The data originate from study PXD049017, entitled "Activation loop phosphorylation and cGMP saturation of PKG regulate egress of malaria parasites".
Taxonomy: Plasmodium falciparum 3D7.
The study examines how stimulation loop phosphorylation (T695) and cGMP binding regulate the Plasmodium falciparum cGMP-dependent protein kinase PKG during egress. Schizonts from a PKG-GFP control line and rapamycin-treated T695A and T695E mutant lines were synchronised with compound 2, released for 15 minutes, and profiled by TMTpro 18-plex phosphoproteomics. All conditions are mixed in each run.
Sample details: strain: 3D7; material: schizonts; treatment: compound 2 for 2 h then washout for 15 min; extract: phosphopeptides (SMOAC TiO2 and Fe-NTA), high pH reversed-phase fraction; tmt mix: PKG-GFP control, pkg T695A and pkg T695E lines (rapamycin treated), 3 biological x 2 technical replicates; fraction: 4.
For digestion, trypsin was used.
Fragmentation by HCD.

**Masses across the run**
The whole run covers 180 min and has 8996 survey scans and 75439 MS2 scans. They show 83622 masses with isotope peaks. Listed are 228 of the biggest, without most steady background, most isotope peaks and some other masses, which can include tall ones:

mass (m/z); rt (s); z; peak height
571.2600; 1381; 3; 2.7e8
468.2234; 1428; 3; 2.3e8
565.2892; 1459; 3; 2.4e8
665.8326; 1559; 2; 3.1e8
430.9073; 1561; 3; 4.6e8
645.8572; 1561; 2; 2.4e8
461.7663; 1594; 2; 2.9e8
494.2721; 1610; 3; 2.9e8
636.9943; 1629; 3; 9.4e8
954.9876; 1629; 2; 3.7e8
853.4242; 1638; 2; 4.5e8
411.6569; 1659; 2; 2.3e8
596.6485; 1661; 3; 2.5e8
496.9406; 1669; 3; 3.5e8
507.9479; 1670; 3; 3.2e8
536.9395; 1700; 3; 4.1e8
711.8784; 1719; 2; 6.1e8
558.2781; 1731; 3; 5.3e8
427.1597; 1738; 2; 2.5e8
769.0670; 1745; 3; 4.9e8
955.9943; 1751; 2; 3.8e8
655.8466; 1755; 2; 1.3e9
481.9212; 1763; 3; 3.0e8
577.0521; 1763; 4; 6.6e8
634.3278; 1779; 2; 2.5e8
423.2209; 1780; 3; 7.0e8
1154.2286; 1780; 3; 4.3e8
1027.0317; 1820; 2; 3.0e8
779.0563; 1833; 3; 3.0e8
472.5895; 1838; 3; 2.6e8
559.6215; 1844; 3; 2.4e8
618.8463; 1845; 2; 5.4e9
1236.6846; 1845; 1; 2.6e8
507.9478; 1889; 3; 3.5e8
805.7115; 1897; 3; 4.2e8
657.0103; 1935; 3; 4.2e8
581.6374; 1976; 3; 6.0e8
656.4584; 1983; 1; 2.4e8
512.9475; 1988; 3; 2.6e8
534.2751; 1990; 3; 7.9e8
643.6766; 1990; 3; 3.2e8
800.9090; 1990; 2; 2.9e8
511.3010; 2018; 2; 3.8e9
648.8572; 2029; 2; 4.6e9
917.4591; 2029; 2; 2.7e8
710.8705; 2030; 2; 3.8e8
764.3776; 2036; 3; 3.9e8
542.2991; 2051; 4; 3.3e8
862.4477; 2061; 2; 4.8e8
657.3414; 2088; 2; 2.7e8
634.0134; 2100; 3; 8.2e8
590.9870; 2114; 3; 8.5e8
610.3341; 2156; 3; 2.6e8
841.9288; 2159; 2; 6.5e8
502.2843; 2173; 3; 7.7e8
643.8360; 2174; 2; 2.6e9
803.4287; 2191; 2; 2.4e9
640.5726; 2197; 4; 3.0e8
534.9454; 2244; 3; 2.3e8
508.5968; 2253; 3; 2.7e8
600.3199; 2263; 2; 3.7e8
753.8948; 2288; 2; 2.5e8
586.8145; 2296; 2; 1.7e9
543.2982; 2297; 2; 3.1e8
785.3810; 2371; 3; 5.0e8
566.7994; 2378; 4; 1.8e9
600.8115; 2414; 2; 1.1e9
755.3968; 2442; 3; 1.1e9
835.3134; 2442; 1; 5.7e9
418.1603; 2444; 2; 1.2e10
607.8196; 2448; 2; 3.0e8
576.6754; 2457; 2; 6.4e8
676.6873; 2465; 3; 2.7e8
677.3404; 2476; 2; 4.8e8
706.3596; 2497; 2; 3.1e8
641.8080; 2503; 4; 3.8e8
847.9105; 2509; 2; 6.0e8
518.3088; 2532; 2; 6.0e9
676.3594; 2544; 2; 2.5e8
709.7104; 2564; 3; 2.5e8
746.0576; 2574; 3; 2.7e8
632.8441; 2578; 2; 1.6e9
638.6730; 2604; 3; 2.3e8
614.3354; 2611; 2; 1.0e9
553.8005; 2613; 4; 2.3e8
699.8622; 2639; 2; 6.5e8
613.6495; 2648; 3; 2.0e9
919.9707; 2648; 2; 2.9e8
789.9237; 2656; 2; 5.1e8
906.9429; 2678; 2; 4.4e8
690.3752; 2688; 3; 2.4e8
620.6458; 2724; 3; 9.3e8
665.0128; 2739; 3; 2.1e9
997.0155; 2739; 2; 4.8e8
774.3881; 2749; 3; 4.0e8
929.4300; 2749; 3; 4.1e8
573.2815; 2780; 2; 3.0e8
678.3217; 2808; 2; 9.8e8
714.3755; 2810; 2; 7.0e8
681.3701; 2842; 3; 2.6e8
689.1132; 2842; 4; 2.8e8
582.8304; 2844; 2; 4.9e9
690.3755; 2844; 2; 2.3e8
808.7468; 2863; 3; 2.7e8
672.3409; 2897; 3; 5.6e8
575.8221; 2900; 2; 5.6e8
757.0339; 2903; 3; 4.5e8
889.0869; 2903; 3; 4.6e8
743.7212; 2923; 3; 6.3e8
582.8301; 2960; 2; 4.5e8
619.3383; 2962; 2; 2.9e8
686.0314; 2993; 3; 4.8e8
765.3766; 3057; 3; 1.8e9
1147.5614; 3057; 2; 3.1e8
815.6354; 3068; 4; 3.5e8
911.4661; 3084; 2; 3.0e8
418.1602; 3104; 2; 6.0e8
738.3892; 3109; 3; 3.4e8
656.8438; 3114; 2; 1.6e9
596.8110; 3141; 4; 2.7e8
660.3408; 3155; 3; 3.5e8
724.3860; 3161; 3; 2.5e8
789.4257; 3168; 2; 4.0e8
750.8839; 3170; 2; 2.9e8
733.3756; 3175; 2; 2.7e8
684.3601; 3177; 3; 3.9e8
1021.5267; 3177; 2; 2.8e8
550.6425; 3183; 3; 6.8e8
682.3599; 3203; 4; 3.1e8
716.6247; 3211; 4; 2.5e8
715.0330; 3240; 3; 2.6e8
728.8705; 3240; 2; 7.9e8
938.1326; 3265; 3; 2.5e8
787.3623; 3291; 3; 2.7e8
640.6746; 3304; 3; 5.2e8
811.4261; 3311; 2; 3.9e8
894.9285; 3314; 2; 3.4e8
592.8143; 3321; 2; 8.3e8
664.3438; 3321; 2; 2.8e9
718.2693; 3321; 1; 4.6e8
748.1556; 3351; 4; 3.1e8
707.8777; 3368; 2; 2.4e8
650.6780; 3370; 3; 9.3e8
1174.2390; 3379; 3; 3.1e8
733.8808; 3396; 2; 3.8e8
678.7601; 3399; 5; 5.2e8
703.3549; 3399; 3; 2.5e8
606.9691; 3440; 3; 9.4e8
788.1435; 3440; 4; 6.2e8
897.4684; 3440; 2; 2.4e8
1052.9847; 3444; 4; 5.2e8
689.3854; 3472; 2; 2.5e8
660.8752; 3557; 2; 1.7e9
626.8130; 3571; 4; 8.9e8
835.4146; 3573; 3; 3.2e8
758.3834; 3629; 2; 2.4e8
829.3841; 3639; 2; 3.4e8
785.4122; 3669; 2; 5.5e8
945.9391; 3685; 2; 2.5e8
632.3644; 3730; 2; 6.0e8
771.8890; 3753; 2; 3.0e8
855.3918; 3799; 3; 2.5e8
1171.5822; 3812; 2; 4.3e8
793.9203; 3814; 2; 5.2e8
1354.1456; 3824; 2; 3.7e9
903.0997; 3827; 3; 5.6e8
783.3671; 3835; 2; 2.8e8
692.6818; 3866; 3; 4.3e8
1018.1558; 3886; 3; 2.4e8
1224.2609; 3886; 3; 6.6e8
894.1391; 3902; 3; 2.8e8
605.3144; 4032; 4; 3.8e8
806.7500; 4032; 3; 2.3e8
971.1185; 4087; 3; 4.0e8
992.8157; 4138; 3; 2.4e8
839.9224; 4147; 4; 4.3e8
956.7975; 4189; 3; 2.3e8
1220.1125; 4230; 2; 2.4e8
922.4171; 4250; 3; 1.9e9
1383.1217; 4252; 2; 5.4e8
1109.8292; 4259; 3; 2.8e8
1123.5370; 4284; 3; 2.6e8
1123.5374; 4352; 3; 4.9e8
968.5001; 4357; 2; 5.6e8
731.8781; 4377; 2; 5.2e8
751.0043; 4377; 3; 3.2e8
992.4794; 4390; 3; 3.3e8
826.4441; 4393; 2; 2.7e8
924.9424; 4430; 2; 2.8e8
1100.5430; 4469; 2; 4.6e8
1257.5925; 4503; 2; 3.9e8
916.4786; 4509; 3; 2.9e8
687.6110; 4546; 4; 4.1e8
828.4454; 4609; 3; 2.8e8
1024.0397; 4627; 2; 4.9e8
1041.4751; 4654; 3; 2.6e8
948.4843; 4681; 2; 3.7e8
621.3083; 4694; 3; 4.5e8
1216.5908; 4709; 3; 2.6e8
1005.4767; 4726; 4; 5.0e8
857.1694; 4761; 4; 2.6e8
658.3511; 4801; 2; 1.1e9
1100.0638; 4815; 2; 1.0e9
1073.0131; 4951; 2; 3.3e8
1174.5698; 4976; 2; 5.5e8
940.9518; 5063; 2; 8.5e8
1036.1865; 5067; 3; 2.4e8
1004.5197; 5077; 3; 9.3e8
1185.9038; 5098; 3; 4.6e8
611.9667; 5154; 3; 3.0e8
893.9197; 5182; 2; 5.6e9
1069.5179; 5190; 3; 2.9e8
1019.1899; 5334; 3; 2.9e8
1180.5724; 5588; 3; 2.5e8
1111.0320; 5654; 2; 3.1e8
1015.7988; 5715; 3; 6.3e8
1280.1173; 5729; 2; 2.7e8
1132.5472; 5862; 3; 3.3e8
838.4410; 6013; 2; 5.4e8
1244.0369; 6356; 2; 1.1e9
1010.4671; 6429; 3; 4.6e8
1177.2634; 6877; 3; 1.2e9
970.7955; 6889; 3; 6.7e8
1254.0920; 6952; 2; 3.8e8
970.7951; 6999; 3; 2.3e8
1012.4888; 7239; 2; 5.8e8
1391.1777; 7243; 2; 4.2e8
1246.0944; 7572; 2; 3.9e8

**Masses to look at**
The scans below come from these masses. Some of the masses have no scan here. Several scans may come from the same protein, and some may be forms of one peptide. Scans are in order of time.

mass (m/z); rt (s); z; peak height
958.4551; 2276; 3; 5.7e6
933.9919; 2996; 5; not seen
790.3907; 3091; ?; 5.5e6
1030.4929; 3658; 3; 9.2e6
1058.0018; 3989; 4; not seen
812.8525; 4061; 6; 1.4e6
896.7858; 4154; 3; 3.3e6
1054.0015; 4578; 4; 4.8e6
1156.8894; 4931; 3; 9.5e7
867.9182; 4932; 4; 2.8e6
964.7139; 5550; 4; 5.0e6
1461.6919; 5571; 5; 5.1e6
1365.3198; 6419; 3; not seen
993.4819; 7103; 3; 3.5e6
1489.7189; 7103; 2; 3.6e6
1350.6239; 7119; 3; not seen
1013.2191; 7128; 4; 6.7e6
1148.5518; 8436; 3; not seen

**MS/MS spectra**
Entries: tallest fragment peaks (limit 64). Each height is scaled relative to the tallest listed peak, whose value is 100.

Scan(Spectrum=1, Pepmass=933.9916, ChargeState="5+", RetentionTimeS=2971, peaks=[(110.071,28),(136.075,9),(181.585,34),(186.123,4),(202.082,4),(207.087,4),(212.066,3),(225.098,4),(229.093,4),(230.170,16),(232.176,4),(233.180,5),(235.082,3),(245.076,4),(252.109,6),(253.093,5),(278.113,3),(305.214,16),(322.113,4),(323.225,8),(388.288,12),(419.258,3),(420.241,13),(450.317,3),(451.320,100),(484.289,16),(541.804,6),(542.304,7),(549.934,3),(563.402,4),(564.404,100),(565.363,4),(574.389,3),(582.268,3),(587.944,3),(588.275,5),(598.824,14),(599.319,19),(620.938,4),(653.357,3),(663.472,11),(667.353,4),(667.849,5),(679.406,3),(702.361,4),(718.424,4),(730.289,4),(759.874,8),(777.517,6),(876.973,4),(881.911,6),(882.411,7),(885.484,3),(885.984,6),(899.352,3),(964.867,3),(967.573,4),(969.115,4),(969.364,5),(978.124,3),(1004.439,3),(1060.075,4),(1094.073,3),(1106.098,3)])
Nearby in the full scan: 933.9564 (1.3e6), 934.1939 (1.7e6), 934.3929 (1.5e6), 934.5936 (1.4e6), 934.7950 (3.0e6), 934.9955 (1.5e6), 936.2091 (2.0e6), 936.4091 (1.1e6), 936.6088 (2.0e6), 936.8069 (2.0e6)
Peptide: [+304.2071]-DK[+304.2071]DNDHSDEDEDDDDDDDDNHNHYNS[+79.9663]NNVIK[+304.2071]
Probability correct: 35%
Other possibilities: [+304.2071]-DK[+304.2071]DNDHS[+79.9663]DEDEDDDDDDDDNHNHYNSNNVIK[+304.2071] (confidence 30%); [+304.2071]-DK[+304.2071]DNDHSDEDEDDDDDDDDNHNHY[+79.9663]NSNNVIK[+304.2071] (confidence 25%)
Same sequence; the site is what is uncertain.
Peak identities under the best match:
| m/z | ion |
|---|---|
| 110.071 | immonium H |
| 136.075 | immonium Y |
| 207.087 | int HS-H2O |
| 225.098 | int HS |
| 229.093 | int NN |
| 245.076 | int DE |
| 252.109 | int NH |
| 253.093 | int DH |
| 278.113 | int YN |
| 305.214 | whole tag |
| 420.241 | b1 |
| 451.320 | y1 |
| 484.289 | b3^2+ |
| 564.404 | y2 |
| 598.824 | b5^2+ |
| 663.472 | y3 |
| 667.353 | b6^2+ |
| 667.849 | b6^2+ isotope |
| 702.361 | b7-NH3^2+ |
| 759.874 | b8-NH3^2+ |
| 777.517 | y4 |
| 881.911 | b10-NH3^2+ |
| 882.411 | b10-NH3^2+ isotope |
| 967.573 | b3 |

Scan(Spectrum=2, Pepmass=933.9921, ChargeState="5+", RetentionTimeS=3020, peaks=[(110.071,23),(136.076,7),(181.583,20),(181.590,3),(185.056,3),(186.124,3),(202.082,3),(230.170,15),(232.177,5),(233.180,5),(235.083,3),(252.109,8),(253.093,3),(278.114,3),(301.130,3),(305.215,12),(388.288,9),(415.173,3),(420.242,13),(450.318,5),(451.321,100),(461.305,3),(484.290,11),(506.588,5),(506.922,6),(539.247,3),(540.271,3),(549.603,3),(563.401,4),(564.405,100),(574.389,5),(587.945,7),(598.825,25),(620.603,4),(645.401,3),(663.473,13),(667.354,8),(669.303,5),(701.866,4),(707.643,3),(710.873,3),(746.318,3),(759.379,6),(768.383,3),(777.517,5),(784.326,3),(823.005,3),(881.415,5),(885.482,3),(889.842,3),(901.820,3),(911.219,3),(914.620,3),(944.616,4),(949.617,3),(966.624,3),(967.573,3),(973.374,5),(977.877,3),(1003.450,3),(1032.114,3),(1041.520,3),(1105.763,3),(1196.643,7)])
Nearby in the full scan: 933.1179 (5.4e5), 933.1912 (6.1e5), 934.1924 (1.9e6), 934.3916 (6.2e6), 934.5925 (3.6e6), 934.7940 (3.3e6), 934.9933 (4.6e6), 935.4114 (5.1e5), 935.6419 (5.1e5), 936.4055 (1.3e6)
Peptide: [+304.2071]-DK[+304.2071]DNDHS[+79.9663]DEDEDDDDDDDDNHNHYNSNNVIK[+304.2071]
Probability correct: 90%
Other possibilities: n/a
Peak identities:
| m/z | ion |
|---|---|
| 110.071 | immonium H |
| 136.076 | immonium Y |
| 202.082 | int NS |
| 252.109 | int NH |
| 253.093 | int DH |
| 278.114 | int YN |
| 301.130 | int HY |
| 305.215 | whole tag |
| 415.173 | int NHY |
| 420.242 | b1 |
| 451.321 | y1 |
| 484.290 | b3^2+ |
| 539.247 | b8^3+ |
| 564.405 | y2 |
| 598.825 | b5^2+ |
| 620.603 | b10^3+ |
| 663.473 | y3 |
| 667.354 | b6^2+ |
| 701.866 | b7-H3PO4^2+ |
| 759.379 | b8-H3PO4^2+ |
| 777.517 | y4 |
| 881.415 | b10-H3PO4^2+ |
| 967.573 | b3 |
| 1003.450 | b12-H3PO4^2+ |
| 1196.643 | b5 |

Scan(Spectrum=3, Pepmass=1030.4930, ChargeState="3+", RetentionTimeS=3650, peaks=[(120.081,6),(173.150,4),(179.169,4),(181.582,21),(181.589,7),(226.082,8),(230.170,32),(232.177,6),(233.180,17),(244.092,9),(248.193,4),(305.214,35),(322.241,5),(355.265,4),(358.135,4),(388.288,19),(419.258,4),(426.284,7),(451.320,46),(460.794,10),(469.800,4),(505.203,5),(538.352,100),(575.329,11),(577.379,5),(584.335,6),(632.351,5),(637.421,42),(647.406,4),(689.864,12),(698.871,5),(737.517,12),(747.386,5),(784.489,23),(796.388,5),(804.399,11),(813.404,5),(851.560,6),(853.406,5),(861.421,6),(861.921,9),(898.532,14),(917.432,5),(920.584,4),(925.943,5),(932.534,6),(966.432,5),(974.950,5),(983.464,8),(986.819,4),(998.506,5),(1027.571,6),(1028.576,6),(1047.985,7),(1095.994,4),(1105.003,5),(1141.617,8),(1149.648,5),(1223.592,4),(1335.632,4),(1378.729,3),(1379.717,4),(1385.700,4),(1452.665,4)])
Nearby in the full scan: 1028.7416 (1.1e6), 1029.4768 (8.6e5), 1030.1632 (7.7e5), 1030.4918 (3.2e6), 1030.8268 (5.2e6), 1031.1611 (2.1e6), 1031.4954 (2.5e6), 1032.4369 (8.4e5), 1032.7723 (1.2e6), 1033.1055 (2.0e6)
Peptide: [+304.2071]-K[+304.2071]NS[+79.9663]NDNDNDNENENFVSK[+304.2071]
Probability correct: 99%
Other possibilities: n/a
Peak identities:
| m/z | ion |
|---|---|
| 120.081 | immonium F |
| 226.082 | int NE-H2O |
| 244.092 | int NE |
| 305.214 | whole tag |
| 358.135 | int NEN |
| 426.284 | b2^2+ |
| 451.320 | y1 |
| 460.794 | b3-H3PO4^2+ |
| 505.203 | int NENF |
| 538.352 | y2 |
| 575.329 | b5-H3PO4^2+ |
| 632.351 | b6-H3PO4^2+ |
| 637.421 | y3 |
| 689.864 | b7-H3PO4^2+ |
| 737.517 | b1 |
| 784.489 | y4 |
| 804.399 | b9-H3PO4^2+ |
| 851.560 | b2 |
| 861.421 | b10-H3PO4^2+ |
| 861.921 | b10-H3PO4^2+ isotope |
| 898.532 | y5 |
| 920.584 | b3-H3PO4 |
| 925.943 | b11-H3PO4^2+ |
| 1027.571 | y6 |
| 1028.576 | y6 isotope |
| 1141.617 | y7 |
| 1149.648 | b5-H3PO4 |
| 1378.729 | b7-H3PO4 |

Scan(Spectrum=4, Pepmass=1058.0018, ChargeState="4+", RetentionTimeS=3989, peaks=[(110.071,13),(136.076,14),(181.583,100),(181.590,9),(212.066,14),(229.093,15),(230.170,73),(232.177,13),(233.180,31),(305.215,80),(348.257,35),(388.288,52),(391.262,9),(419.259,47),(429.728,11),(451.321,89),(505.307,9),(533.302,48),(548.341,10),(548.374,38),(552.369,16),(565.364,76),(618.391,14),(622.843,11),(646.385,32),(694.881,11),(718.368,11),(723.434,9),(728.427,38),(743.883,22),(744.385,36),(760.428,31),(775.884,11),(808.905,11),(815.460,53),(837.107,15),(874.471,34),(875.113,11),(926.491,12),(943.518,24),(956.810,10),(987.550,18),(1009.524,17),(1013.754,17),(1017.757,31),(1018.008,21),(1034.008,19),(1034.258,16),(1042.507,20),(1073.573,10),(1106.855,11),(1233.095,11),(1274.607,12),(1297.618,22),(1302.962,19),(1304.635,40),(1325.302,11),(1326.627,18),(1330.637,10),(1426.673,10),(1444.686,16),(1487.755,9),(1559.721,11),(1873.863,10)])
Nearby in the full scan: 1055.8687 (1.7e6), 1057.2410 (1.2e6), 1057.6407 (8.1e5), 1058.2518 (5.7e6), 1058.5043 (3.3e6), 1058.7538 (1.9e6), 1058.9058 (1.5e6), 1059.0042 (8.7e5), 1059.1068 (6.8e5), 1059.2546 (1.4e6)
Peptide: [+304.2071]-NTM[+15.9949]NQRLEQDELK[+304.2071]YS[+79.9663]DDENEEQSYNK[+304.2071]
Probability correct: 60%
Other possibilities: [+304.2071]-NTM[+15.9949]NQRLEQDELK[+304.2071]Y[+79.9663]SDDENEEQSYNK[+304.2071] (confidence 15%); [+304.2071]-NTM[+15.9949]NQRLEQDEIK[+304.2071]Y[+79.9663]SDDENEEQSYNK[+304.2071] (confidence 10%)
Peak identities under the best match:
| m/z | ion |
|---|---|
| 136.076 | immonium Y |
| 305.215 | whole tag |
| 391.262 | a1 |
| 419.259 | b1 |
| 451.321 | y1 |
| 548.341 | y2-NH3 |
| 565.364 | y2 |
| 718.368 | b9^2+ |
| 728.427 | y3 |
| 775.884 | b10^2+ |
| 815.460 | y4 |
| 926.491 | y5-NH3 |
| 943.518 | y5 |
| 1326.627 | b16-H2O^2+ |
| 1426.673 | y9-H2O |
| 1444.686 | y9 |
| 1559.721 | y10 |

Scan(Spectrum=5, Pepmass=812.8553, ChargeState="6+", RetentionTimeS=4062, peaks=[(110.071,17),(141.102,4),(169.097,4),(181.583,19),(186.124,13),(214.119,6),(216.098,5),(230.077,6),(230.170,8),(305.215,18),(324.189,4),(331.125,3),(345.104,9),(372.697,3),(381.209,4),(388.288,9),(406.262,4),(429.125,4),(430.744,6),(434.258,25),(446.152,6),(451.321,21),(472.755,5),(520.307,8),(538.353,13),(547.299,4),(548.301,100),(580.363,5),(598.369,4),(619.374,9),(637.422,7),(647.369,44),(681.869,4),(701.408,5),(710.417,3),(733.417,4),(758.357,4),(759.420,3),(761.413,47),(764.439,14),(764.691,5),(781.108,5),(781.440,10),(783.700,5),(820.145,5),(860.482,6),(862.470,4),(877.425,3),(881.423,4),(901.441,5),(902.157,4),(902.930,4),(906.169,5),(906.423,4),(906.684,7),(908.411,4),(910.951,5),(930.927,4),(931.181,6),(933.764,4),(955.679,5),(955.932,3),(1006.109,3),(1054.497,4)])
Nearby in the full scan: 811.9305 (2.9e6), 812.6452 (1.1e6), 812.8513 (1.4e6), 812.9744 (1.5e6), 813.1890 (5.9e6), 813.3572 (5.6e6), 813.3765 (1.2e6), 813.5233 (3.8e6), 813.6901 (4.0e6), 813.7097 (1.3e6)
Peptide: unidentified

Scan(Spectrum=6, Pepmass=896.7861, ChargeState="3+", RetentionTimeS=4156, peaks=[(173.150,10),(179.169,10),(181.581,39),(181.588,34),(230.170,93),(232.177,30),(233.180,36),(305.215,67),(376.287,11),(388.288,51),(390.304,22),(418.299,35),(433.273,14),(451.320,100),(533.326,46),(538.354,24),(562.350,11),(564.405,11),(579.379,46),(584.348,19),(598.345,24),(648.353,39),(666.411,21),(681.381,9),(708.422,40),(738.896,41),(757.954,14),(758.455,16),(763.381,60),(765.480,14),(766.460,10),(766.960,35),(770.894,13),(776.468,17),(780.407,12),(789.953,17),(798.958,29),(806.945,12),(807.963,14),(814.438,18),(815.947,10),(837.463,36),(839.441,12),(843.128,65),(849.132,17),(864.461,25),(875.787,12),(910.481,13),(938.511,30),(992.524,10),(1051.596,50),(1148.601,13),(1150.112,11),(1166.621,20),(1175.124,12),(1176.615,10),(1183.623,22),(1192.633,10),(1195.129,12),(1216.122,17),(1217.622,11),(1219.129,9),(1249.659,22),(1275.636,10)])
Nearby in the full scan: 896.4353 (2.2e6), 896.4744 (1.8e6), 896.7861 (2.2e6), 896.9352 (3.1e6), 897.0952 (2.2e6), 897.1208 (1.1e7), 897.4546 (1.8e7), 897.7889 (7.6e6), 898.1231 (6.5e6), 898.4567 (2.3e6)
Peptide: no peptide assigned

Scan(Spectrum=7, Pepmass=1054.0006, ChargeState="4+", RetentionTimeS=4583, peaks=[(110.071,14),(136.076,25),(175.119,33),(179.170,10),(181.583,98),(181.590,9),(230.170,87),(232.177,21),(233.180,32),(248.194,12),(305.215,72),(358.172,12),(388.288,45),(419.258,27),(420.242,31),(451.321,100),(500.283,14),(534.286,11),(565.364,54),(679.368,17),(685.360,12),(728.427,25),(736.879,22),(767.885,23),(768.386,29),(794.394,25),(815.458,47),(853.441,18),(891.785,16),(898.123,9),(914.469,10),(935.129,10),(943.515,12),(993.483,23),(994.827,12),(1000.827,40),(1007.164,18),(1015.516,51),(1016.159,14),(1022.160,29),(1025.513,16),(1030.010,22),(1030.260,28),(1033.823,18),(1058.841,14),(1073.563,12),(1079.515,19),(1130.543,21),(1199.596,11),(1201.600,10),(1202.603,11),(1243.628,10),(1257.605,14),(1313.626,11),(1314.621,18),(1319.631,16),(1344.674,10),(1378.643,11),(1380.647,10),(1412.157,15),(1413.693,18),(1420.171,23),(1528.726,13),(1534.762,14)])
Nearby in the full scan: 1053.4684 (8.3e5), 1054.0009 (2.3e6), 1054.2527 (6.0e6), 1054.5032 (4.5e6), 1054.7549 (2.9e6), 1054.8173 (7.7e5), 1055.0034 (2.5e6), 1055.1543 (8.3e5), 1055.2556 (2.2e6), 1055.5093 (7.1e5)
Peptide: [+304.2071]-NTMNQRLEQDELK[+304.2071]YS[+79.9663]DDENEEQSYNK[+304.2071]
Probability correct: 55%
Other possibilities: [+304.2071]-NTMNQRLEQDELK[+304.2071]Y[+79.9663]SDDENEEQSYNK[+304.2071] (confidence 20%); [+304.2071]-NTMNQRLEQDEIK[+304.2071]Y[+79.9663]SDDENEEQSYNK[+304.2071] (confidence 10%)
Peak identities under the best match:
| m/z | ion |
|---|---|
| 136.076 | immonium Y |
| 305.215 | whole tag |
| 419.258 | b1 |
| 451.321 | y1 |
| 565.364 | y2 |
| 728.427 | y3 |
| 767.885 | b10^2+ |
| 768.386 | b10^2+ isotope |
| 815.458 | y4 |
| 943.515 | y5 |
| 1201.600 | y7 |
| 1202.603 | y7 isotope |
| 1534.762 | b10 |

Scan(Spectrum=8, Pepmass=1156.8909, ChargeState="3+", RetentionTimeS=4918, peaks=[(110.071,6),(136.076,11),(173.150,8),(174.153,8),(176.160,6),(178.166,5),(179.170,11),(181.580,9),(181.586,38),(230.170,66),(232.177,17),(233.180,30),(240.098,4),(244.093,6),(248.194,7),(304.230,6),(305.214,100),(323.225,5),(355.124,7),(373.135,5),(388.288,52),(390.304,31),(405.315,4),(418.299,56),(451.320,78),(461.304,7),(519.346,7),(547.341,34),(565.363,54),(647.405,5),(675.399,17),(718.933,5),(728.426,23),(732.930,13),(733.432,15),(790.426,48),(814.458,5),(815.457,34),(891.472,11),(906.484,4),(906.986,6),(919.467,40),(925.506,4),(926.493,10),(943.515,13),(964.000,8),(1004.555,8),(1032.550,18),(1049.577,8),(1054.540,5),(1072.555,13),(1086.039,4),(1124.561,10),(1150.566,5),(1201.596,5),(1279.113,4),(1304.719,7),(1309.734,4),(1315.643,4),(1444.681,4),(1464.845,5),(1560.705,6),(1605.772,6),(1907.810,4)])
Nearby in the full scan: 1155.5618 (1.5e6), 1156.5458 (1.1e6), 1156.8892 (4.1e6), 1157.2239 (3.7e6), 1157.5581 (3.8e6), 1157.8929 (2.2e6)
Peptide: [+304.2071]-LEQDELK[+304.2071]YS[+79.9663]DDENEEQSYNK[+304.2071]
Probability correct: 65%
Other possibilities: [+304.2071]-LEQDEIK[+304.2071]YS[+79.9663]DDENEEQSYNK[+304.2071] (confidence 35%)
The I/L forms fit the peaks equally well.
Peak identities under the best match:
| m/z | ion |
|---|---|
| 136.076 | immonium Y |
| 244.093 | int QD |
| 305.214 | whole tag |
| 355.124 | int EQD-H2O |
| 373.135 | int EQD |
| 390.304 | a1 |
| 418.299 | b1 |
| 451.320 | y1 |
| 519.346 | a2 |
| 547.341 | b2 |
| 565.363 | y2 |
| 647.405 | a3 |
| 675.399 | b3 |
| 728.426 | y3 |
| 732.930 | b7^2+ |
| 733.432 | b7^2+ isotope |
| 790.426 | b4 |
| 814.458 | b8^2+ |
| 815.457 | y4 |
| 891.472 | a5 |
| 906.484 | b10-H3PO4^2+ |
| 906.986 | b10-H3PO4^2+ isotope |
| 919.467 | b5 |
| 925.506 | y5-H2O |
| 926.493 | y5-NH3 |
| 943.515 | y5 |
| 964.000 | b11-H3PO4^2+ |
| 1004.555 | a6 |
| 1032.550 | b6 |
| 1054.540 | y6-H2O |
| 1072.555 | y6 |
| 1201.596 | y7 |
| 1315.643 | y8 |
| 1444.681 | y9 |
| 1464.845 | b7 |

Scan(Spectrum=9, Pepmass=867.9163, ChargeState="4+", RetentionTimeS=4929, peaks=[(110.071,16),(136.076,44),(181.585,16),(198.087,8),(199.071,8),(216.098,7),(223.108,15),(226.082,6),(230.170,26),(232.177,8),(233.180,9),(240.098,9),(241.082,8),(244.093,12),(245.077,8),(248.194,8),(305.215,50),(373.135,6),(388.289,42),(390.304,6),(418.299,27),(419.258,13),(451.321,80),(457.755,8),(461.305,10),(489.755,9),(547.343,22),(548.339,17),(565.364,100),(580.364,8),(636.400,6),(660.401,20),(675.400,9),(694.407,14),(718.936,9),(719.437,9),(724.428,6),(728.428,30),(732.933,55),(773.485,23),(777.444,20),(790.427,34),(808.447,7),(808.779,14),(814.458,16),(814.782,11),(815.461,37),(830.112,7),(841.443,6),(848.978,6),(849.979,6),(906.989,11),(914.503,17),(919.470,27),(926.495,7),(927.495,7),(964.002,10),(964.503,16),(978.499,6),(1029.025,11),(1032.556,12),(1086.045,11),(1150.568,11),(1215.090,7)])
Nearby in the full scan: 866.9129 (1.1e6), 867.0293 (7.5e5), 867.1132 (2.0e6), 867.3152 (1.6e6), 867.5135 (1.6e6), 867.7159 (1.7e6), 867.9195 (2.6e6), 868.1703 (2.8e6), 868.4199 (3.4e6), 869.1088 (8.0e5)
Peptide: [+304.2071]-LEQDELK[+304.2071]YS[+79.9663]DDENEEQSYNK[+304.2071]
Probability correct: 65%
Other possibilities: [+304.2071]-LEQDEIK[+304.2071]YS[+79.9663]DDENEEQSYNK[+304.2071] (confidence 35%)
The I/L forms fit the peaks equally well.
Peak identities under the best match:
| m/z | ion |
|---|---|
| 136.076 | immonium Y |
| 198.087 | int QS-H2O |
| 216.098 | int QS |
| 244.093 | int QD |
| 245.077 | int DE |
| 305.215 | whole tag |
| 373.135 | int EQD |
| 390.304 | a1 |
| 418.299 | b1 |
| 451.321 | y1 |
| 547.343 | b2 |
| 548.339 | y2-NH3 |
| 565.364 | y2 |
| 675.400 | b3 |
| 728.428 | y3 |
| 732.933 | b7^2+ |
| 790.427 | b4 |
| 814.458 | b8^2+ |
| 815.461 | y4 |
| 848.978 | b9-H3PO4^2+ |
| 919.470 | b5 |
| 926.495 | y5-NH3 |
| 927.495 | y5-NH3 isotope |
| 964.002 | b11-H3PO4^2+ |
| 964.503 | b11-H3PO4^2+ isotope |
| 1032.556 | b6 |

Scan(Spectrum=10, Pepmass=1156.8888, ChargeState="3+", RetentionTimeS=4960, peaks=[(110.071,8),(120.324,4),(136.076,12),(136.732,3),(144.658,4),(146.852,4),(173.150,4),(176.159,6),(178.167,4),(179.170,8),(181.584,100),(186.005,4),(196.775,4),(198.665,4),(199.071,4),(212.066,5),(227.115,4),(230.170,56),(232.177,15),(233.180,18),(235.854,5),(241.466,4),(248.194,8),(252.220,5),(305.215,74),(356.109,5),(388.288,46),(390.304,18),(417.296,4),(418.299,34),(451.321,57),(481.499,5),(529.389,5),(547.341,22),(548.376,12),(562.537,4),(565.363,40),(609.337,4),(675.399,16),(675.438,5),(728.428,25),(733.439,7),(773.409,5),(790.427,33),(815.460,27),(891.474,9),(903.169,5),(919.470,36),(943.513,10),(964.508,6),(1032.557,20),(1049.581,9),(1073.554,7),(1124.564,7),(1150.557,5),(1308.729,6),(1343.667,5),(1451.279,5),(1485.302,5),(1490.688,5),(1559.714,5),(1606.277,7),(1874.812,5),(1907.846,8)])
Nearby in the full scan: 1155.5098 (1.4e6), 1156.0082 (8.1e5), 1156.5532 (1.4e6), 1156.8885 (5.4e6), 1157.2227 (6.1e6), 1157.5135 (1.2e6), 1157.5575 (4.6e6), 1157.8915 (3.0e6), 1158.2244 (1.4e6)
Peptide: [+304.2071]-LEQDELK[+304.2071]YS[+79.9663]DDENEEQSYNK[+304.2071]
Probability correct: 55%
Other possibilities: [+304.2071]-LEQDELK[+304.2071]Y[+79.9663]SDDENEEQSYNK[+304.2071] (confidence 30%); [+304.2071]-LEQDEIK[+304.2071]Y[+79.9663]SDDENEEQSYNK[+304.2071] (confidence 15%)
Peak identities under the best match:
| m/z | ion |
|---|---|
| 136.076 | immonium Y |
| 305.215 | whole tag |
| 390.304 | a1 |
| 418.299 | b1 |
| 451.321 | y1 |
| 547.341 | b2 |
| 565.363 | y2 |
| 675.399 | b3 |
| 675.438 | int ELK[+304.2071] |
| 728.428 | y3 |
| 790.427 | b4 |
| 815.460 | y4 |
| 891.474 | a5 |
| 919.470 | b5 |
| 943.513 | y5 |
| 1032.557 | b6 |
| 1559.714 | y10 |

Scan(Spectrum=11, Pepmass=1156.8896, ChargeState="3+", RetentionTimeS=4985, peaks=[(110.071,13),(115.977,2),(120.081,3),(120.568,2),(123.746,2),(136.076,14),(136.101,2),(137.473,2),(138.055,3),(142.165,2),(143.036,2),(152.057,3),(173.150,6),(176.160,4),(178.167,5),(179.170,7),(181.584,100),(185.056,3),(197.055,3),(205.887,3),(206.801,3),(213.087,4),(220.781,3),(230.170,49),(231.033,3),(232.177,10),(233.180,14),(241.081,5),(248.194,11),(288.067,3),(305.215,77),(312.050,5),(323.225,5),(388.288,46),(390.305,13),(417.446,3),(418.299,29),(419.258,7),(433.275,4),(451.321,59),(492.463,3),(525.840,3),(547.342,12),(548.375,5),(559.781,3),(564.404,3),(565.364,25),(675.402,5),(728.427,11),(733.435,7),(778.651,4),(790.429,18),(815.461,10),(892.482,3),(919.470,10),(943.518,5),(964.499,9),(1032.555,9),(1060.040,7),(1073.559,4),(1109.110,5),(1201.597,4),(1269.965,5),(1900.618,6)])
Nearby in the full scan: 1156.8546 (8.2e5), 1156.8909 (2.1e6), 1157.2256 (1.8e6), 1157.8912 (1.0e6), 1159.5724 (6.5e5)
Peptide: [+304.2071]-LEQDELK[+304.2071]YS[+79.9663]DDENEEQSYNK[+304.2071]
Probability correct: 50%
Other possibilities: [+304.2071]-LEQDELK[+304.2071]Y[+79.9663]SDDENEEQSYNK[+304.2071] (confidence 30%); [+304.2071]-LEQDEIK[+304.2071]Y[+79.9663]SDDENEEQSYNK[+304.2071] (confidence 15%)
Peak identities under the best match:
| m/z | ion |
|---|---|
| 136.076 | immonium Y |
| 305.215 | whole tag |
| 390.305 | a1 |
| 418.299 | b1 |
| 451.321 | y1 |
| 547.342 | b2 |
| 565.364 | y2 |
| 675.402 | b3 |
| 728.427 | y3 |
| 790.429 | b4 |
| 815.461 | y4 |
| 919.470 | b5 |
| 943.518 | y5 |
| 1032.555 | b6 |
| 1201.597 | y7 |

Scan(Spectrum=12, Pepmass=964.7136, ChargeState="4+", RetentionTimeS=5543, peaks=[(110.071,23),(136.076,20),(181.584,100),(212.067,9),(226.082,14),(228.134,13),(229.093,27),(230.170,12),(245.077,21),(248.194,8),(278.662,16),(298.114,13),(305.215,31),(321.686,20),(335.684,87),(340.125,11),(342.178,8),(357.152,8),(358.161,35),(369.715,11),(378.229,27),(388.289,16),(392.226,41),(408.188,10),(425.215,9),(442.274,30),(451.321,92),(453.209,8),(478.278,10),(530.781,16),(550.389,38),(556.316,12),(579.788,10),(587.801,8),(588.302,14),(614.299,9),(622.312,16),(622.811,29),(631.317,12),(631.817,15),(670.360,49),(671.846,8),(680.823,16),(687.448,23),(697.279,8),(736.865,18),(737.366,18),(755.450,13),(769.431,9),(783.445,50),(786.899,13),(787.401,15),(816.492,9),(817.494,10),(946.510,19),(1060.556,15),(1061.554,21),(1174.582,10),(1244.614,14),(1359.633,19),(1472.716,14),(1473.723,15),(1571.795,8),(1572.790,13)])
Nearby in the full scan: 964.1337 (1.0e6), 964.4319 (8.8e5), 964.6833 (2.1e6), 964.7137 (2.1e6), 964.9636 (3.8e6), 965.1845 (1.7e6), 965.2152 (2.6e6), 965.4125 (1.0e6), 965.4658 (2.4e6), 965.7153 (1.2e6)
Peptide: [+304.2071]-HNNIYNNSVQNNIDEIVIDS[+79.9663]DEDEHVK[+304.2071]
Probability correct: 99%
Other possibilities: n/a
Peak identities:
| m/z | ion |
|---|---|
| 110.071 | immonium H |
| 136.076 | immonium Y |
| 228.134 | int NI |
| 229.093 | int NN |
| 245.077 | int DE |
| 278.662 | b2^2+ |
| 305.215 | whole tag |
| 335.684 | b3^2+ |
| 342.178 | int NNI |
| 357.152 | int QNN |
| 358.161 | int IDE |
| 392.226 | b4^2+ |
| 442.274 | b1 |
| 451.321 | y1 |
| 530.781 | b6^2+ |
| 550.389 | y2 |
| 556.316 | b2 |
| 579.788 | y7-NH3^2+ |
| 587.801 | b7^2+ |
| 588.302 | y7^2+ |
| 622.312 | b8-H2O^2+ |
| 631.317 | b8^2+ |
| 631.817 | b8^2+ isotope |
| 670.360 | b3 |
| 671.846 | b9-H2O^2+ |
| 687.448 | y3 |
| 736.865 | y10-H3PO4^2+ |
| 737.366 | y10-H3PO4^2+ isotope |
| 755.450 | a4 |
| 783.445 | b4 |
| 816.492 | y4 |
| 946.510 | b5 |
| 1060.556 | b6 |
| 1359.633 | y9-H3PO4 |
| 1472.716 | y10-H3PO4 |
| 1473.723 | y10-H3PO4 isotope |
| 1571.795 | y11-H3PO4 |
| 1572.790 | y11-H3PO4 isotope |

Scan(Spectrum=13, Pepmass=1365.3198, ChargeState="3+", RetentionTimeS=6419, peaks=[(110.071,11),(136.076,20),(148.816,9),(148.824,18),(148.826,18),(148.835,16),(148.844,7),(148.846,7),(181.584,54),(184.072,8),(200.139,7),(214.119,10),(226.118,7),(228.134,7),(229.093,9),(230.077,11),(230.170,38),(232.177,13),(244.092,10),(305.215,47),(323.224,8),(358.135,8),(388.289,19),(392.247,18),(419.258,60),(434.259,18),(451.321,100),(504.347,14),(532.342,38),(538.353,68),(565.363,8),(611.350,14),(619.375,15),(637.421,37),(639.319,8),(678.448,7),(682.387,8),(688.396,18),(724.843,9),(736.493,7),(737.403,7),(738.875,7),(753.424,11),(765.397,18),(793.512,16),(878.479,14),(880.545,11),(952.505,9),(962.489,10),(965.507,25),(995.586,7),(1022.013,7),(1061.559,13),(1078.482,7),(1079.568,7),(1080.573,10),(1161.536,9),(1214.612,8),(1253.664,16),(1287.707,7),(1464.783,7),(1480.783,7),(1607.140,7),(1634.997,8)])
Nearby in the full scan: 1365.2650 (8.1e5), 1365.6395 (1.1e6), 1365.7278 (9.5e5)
Peptide: none found

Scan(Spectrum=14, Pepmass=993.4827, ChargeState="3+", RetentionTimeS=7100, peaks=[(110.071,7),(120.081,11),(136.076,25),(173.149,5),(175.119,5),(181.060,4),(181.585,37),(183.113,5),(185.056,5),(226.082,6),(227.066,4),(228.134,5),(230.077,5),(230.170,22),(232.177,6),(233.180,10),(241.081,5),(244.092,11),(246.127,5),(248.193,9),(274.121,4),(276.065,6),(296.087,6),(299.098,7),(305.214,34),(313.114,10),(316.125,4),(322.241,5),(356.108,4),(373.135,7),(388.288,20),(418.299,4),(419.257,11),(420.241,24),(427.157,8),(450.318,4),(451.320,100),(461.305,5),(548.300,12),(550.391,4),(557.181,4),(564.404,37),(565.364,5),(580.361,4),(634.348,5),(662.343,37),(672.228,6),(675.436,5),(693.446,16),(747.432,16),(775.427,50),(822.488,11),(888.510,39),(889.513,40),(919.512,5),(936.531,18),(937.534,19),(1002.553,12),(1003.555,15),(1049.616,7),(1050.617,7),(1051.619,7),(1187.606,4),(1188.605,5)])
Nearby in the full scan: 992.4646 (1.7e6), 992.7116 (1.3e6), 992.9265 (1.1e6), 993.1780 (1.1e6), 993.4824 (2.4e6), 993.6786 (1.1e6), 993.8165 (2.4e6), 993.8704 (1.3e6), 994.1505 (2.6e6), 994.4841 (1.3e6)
Peptide: [+304.2071]-DQNILNS[+79.9663]DQEDC[+57.0215]LINEELK[+304.2071]
Probability correct: 99%
Other possibilities: n/a
Peak identities:
| m/z | ion |
|---|---|
| 228.134 | int NI |
| 244.092 | int DQ |
| 246.127 | int C[+57.0215]L-CO |
| 274.121 | int C[+57.0215]L |
| 276.065 | int DC[+57.0215] |
| 305.214 | whole tag |
| 373.135 | int DQE |
| 420.241 | b1 |
| 451.320 | y1 |
| 548.300 | b2 |
| 564.404 | y2 |
| 634.348 | a3 |
| 662.343 | b3 |
| 675.436 | y3-H2O |
| 693.446 | y3 |
| 747.432 | a4 |
| 775.427 | b4 |
| 822.488 | y4 |
| 888.510 | b5 |
| 889.513 | b5 isotope |
| 919.512 | y5-NH3 |
| 936.531 | y5 |
| 937.534 | y5 isotope |
| 1002.553 | b6 |
| 1003.555 | b6 isotope |
| 1049.616 | y6 |
| 1050.617 | y6 isotope |
| 1051.619 | y6 2nd isotope |

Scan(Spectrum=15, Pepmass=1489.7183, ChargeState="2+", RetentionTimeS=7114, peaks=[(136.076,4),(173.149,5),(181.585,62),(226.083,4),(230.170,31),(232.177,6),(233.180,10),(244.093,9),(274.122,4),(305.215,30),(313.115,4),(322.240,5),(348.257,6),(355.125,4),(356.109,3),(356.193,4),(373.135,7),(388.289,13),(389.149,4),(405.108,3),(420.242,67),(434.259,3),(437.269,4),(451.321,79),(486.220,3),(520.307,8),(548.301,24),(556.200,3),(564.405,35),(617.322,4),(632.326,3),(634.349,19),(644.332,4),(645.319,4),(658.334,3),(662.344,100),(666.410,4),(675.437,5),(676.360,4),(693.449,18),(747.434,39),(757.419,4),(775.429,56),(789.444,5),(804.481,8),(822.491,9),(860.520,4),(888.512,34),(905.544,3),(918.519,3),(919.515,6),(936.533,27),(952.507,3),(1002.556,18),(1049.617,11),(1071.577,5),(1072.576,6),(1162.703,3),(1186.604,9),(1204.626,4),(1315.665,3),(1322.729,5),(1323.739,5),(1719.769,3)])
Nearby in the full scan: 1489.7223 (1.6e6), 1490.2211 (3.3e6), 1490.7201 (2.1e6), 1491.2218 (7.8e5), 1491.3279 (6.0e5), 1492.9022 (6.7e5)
Same neutral mass as scan 14, at another charge and at about the same time. The peaks in common include scan 14's b5, b6, y1, y2, y3, y4, y5 and y6.
Peptide: [+304.2071]-DQNILNS[+79.9663]DQEDC[+57.0215]LINEELK[+304.2071]
Probability correct: 99%
Other possibilities: n/a
Peak identities:
| m/z | ion |
|---|---|
| 244.093 | int DQ |
| 274.122 | int C[+57.0215]L |
| 305.215 | whole tag |
| 355.125 | int DQE-H2O |
| 356.193 | int QNI |
| 373.135 | int DQE |
| 389.149 | int DC[+57.0215]L |
| 405.108 | int EDC[+57.0215] |
| 420.242 | b1 |
| 451.321 | y1 |
| 486.220 | int INEE |
| 520.307 | a2 |
| 548.301 | b2 |
| 564.405 | y2 |
| 634.349 | a3 |
| 644.332 | b3-H2O |
| 645.319 | b3-NH3 |
| 662.344 | b3 |
| 675.437 | y3-H2O |
| 693.449 | y3 |
| 747.434 | a4 |
| 757.419 | b4-H2O |
| 775.429 | b4 |
| 804.481 | y4-H2O |
| 822.491 | y4 |
| 860.520 | a5 |
| 888.512 | b5 |
| 918.519 | y5-H2O |
| 919.515 | y5-NH3 |
| 936.533 | y5 |
| 1002.556 | b6 |
| 1049.617 | y6 |
| 1071.577 | b7-H3PO4 |
| 1162.703 | y7 |
| 1186.604 | b8-H3PO4 |
| 1322.729 | y8 |
| 1323.739 | y8 isotope |

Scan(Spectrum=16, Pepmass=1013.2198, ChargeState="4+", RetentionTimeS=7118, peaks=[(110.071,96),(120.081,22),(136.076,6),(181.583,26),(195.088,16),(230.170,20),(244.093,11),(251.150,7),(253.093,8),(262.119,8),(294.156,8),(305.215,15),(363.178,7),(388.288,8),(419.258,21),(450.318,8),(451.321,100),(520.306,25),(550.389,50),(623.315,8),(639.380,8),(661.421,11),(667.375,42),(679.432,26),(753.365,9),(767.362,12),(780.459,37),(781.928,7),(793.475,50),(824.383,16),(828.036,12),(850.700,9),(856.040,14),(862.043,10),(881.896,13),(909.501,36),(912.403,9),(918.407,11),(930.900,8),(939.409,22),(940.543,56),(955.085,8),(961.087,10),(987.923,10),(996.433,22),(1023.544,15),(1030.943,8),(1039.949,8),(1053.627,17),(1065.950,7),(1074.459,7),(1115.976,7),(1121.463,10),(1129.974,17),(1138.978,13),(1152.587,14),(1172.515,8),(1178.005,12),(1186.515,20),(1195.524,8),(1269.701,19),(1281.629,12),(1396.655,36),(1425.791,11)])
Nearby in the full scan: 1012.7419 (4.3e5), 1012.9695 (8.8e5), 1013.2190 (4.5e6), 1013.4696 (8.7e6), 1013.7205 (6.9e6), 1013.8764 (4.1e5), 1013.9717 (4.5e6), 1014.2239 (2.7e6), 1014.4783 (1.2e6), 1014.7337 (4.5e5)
Peptide: [+304.2071]-NTFLENEEDHNDDNSS[+79.9663]ELHGVSEIFNEVK[+304.2071]
Probability correct: 60%
Other possibilities: [+304.2071]-NTFLENEEDHNDDNS[+79.9663]SELHGVSEIFNEVK[+304.2071] (confidence 40%)
Same sequence; the site is what is uncertain.
Peak identities under the best match:
| m/z | ion |
|---|---|
| 110.071 | immonium H |
| 120.081 | immonium F |
| 195.088 | int HG |
| 244.093 | int EN |
| 251.150 | int LH |
| 253.093 | int DH |
| 262.119 | int FN |
| 294.156 | int HGV |
| 305.215 | whole tag |
| 419.258 | b1 |
| 451.321 | y1 |
| 520.306 | b2 |
| 550.389 | y2 |
| 639.380 | a3 |
| 661.421 | y3-H2O |
| 667.375 | b3 |
| 679.432 | y3 |
| 767.362 | b10^2+ |
| 780.459 | b4 |
| 781.928 | y11^2+ |
| 793.475 | y4 |
| 824.383 | b11^2+ |
| 881.896 | b12^2+ |
| 909.501 | b5 |
| 930.900 | b13-NH3^2+ |
| 939.409 | b13^2+ |
| 940.543 | y5 |
| 987.923 | b14-NH3^2+ |
| 996.433 | b14^2+ |
| 1023.544 | b6 |
| 1030.943 | b15-H2O^2+ |
| 1039.949 | b15^2+ |
| 1053.627 | y6 |
| 1074.459 | b16-H3PO4^2+ |
| 1138.978 | b17-H3PO4^2+ |
| 1152.587 | b7 |
| 1195.524 | b18-H3PO4^2+ |
| 1269.701 | y8 |
| 1281.629 | b8 |
| 1396.655 | b9 |
| 1425.791 | y10 |

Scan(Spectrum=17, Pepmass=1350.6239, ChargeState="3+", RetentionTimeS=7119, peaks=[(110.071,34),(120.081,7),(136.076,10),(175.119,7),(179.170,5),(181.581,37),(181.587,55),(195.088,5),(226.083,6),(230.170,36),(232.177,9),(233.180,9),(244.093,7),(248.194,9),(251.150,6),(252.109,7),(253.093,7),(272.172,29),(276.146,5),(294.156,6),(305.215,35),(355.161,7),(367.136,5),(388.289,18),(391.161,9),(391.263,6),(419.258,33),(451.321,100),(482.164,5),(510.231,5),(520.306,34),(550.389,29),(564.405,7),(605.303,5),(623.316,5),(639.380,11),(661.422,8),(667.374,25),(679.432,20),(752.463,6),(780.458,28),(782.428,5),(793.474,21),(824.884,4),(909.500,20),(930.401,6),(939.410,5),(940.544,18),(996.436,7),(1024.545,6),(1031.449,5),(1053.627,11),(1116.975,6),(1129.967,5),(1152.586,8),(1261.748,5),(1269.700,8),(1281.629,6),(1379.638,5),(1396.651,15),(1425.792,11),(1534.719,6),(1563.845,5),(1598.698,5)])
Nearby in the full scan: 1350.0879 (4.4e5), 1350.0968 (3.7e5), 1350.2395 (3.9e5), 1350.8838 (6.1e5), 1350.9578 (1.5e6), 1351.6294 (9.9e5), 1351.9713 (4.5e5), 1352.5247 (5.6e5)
Peptide: [+304.2071]-NTFLENEEDHNDDNSS[+79.9663]ELHGVSEIFNEVK[+304.2071]
Probability correct: 55%
Other possibilities: [+304.2071]-NTFLENEEDHNDDNS[+79.9663]SELHGVSEIFNEVK[+304.2071] (confidence 40%)
Same sequence; the site is what is uncertain.
Peak identities under the best match:
| m/z | ion |
|---|---|
| 110.071 | immonium H |
| 120.081 | immonium F |
| 195.088 | int HG |
| 226.083 | int EN-H2O |
| 244.093 | int EN |
| 251.150 | int LH |
| 252.109 | int HN |
| 253.093 | int DH |
| 294.156 | int HGV |
| 305.215 | whole tag |
| 367.136 | int DHN |
| 391.161 | int FNE |
| 391.263 | a1 |
| 419.258 | b1 |
| 451.321 | y1 |
| 482.164 | int DHND |
| 520.306 | b2 |
| 550.389 | y2 |
| 639.380 | a3 |
| 661.422 | y3-H2O |
| 667.374 | b3 |
| 679.432 | y3 |
| 752.463 | a4 |
| 780.458 | b4 |
| 793.474 | y4 |
| 909.500 | b5 |
| 930.401 | b13-H2O^2+ |
| 939.410 | b13^2+ |
| 940.544 | y5 |
| 996.436 | b14^2+ |
| 1053.627 | y6 |
| 1152.586 | b7 |
| 1269.700 | y8 |
| 1281.629 | b8 |
| 1379.638 | b9-NH3 |
| 1396.651 | b9 |
| 1425.792 | y10 |

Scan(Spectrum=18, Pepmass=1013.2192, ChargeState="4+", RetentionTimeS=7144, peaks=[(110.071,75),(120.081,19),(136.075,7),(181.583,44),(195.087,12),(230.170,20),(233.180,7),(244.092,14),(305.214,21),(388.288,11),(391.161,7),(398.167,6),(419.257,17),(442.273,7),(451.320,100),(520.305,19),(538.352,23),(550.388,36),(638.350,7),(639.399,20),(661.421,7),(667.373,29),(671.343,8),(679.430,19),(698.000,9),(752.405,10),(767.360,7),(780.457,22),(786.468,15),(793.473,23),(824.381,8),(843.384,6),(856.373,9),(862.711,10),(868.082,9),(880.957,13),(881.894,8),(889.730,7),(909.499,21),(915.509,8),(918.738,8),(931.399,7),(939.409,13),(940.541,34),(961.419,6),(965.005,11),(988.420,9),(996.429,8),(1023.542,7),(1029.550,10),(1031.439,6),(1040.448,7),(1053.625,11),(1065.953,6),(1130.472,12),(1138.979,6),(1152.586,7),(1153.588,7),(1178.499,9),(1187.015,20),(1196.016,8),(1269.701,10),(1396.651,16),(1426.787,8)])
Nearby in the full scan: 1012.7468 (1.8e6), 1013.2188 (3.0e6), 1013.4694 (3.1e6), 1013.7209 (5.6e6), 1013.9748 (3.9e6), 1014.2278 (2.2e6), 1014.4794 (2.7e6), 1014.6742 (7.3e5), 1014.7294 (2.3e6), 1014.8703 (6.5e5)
Peptide: [+304.2071]-NTFLENEEDHNDDNSS[+79.9663]ELHGVSEIFNEVK[+304.2071]
Probability correct: 55%
Other possibilities: [+304.2071]-NTFLENEEDHNDDNS[+79.9663]SELHGVSEIFNEVK[+304.2071] (confidence 40%)
Same sequence; the site is what is uncertain.
Peak identities under the best match:
| m/z | ion |
|---|---|
| 110.071 | immonium H |
| 120.081 | immonium F |
| 195.087 | int HG |
| 244.092 | int EN |
| 305.214 | whole tag |
| 391.161 | int FNE |
| 419.257 | b1 |
| 451.320 | y1 |
| 520.305 | b2 |
| 550.388 | y2 |
| 661.421 | y3-H2O |
| 667.373 | b3 |
| 679.430 | y3 |
| 767.360 | b10^2+ |
| 780.457 | b4 |
| 793.473 | y4 |
| 824.381 | b11^2+ |
| 881.894 | b12^2+ |
| 909.499 | b5 |
| 939.409 | b13^2+ |
| 940.541 | y5 |
| 996.429 | b14^2+ |
| 1023.542 | b6 |
| 1031.439 | b15-NH3^2+ |
| 1053.625 | y6 |
| 1138.979 | b17-H3PO4^2+ |
| 1152.586 | b7 |
| 1153.588 | b7 isotope |
| 1269.701 | y8 |
| 1396.651 | b9 |

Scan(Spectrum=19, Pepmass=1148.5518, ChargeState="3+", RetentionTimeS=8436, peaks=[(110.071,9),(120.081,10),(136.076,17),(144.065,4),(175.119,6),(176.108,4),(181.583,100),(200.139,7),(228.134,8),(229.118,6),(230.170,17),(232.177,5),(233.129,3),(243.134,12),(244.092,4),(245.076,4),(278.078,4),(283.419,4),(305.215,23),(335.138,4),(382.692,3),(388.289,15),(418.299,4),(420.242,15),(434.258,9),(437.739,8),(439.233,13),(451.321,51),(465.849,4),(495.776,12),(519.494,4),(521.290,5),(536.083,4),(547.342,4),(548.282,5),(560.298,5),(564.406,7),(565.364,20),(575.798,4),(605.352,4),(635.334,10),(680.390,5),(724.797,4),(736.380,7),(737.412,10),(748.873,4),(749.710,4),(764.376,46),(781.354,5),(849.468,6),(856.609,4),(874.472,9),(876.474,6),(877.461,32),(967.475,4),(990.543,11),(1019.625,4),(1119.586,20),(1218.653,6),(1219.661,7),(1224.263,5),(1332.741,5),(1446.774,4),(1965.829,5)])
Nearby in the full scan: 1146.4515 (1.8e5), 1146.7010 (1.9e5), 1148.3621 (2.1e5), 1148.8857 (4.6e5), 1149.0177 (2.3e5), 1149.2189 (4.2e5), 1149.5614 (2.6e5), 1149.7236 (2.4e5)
Peptide: [+304.2071]-DTNEIIEVINILDT[+79.9663]DNEEDHGDNK[+304.2071]
Probability correct: 99%
Other possibilities: n/a
Peak identities:
| m/z | ion |
|---|---|
| 110.071 | immonium H |
| 305.215 | whole tag |
| 420.242 | b1 |
| 437.739 | y5^2+ |
| 451.321 | y1 |
| 521.290 | b2 |
| 565.364 | y2 |
| 635.334 | b3 |
| 680.390 | y3 |
| 736.380 | a4 |
| 737.412 | y4 |
| 764.376 | b4 |
| 849.468 | a5 |
| 874.472 | y5 |
| 877.461 | b5 |
| 990.543 | b6 |
| 1119.586 | b7 |
| 1218.653 | b8 |
| 1219.661 | b8 isotope |

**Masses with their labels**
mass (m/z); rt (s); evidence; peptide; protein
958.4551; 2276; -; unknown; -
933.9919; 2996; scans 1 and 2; [+304.2071]-DK[+304.2071]DNDHS[+79.9663]DEDEDDDDDDDDNHNHYNSNNVIK[+304.2071]; U4/U6.U5 tri-snRNP-associated protein 1, putative (O97303)
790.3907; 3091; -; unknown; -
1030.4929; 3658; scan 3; [+304.2071]-K[+304.2071]NS[+79.9663]NDNDNDNENENFVSK[+304.2071]; U4/U6.U5 tri-snRNP-associated protein 1, putative (O97303)
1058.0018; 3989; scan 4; [+304.2071]-NTM[+15.9949]NQRLEQDELK[+304.2071]YS[+79.9663]DDENEEQSYNK[+304.2071] (site uncertain); U4/U6.U5 tri-snRNP-associated protein 1, putative (O97303)
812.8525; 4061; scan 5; unknown; -
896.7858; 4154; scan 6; unknown; -
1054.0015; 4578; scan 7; [+304.2071]-NTMNQRLEQDELK[+304.2071]YS[+79.9663]DDENEEQSYNK[+304.2071] (site uncertain); U4/U6.U5 tri-snRNP-associated protein 1, putative (O97303)
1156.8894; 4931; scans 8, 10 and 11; [+304.2071]-LEQDELK[+304.2071]YS[+79.9663]DDENEEQSYNK[+304.2071] (I or L uncertain); U4/U6.U5 tri-snRNP-associated protein 1, putative (O97303)
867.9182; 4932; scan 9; [+304.2071]-LEQDELK[+304.2071]YS[+79.9663]DDENEEQSYNK[+304.2071] (I or L uncertain); U4/U6.U5 tri-snRNP-associated protein 1, putative (O97303)
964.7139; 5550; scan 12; [+304.2071]-HNNIYNNSVQNNIDEIVIDS[+79.9663]DEDEHVK[+304.2071]; JmjC domain-containing protein, putative (Q8IAT4)
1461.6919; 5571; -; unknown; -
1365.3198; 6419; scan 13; unknown; -
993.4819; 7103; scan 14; [+304.2071]-DQNILNS[+79.9663]DQEDC[+57.0215]LINEELK[+304.2071]; U4/U6.U5 tri-snRNP-associated protein 1, putative (O97303)
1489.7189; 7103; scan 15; [+304.2071]-DQNILNS[+79.9663]DQEDC[+57.0215]LINEELK[+304.2071]; U4/U6.U5 tri-snRNP-associated protein 1, putative (O97303)
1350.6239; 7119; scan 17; [+304.2071]-NTFLENEEDHNDDNSS[+79.9663]ELHGVSEIFNEVK[+304.2071] (site uncertain); U4/U6.U5 tri-snRNP-associated protein 1, putative (O97303)
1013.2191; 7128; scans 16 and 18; [+304.2071]-NTFLENEEDHNDDNSS[+79.9663]ELHGVSEIFNEVK[+304.2071] (site uncertain); U4/U6.U5 tri-snRNP-associated protein 1, putative (O97303)
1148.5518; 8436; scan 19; [+304.2071]-DTNEIIEVINILDT[+79.9663]DNEEDHGDNK[+304.2071]; JmjC domain-containing protein, putative (Q8IAT4)

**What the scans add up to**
- Scans 1, 2, 3, 4, 7, 8, 9, 10, 11, 14, 15, 16, 17 and 18: 6 peptides of U4/U6.U5 tri-snRNP-associated protein 1, putative (PF3D7_0323700, O97303). These scans cover residues 102-127, 135-152, 172-190, 450-480 and 543-571 of its 693 residues.
- Scans 12 and 19: 2 peptides of JmjC domain-containing protein, putative (PF3D7_0809900, Q8IAT4). These scans cover residues 498-524 and 556-579 of its 1259 residues.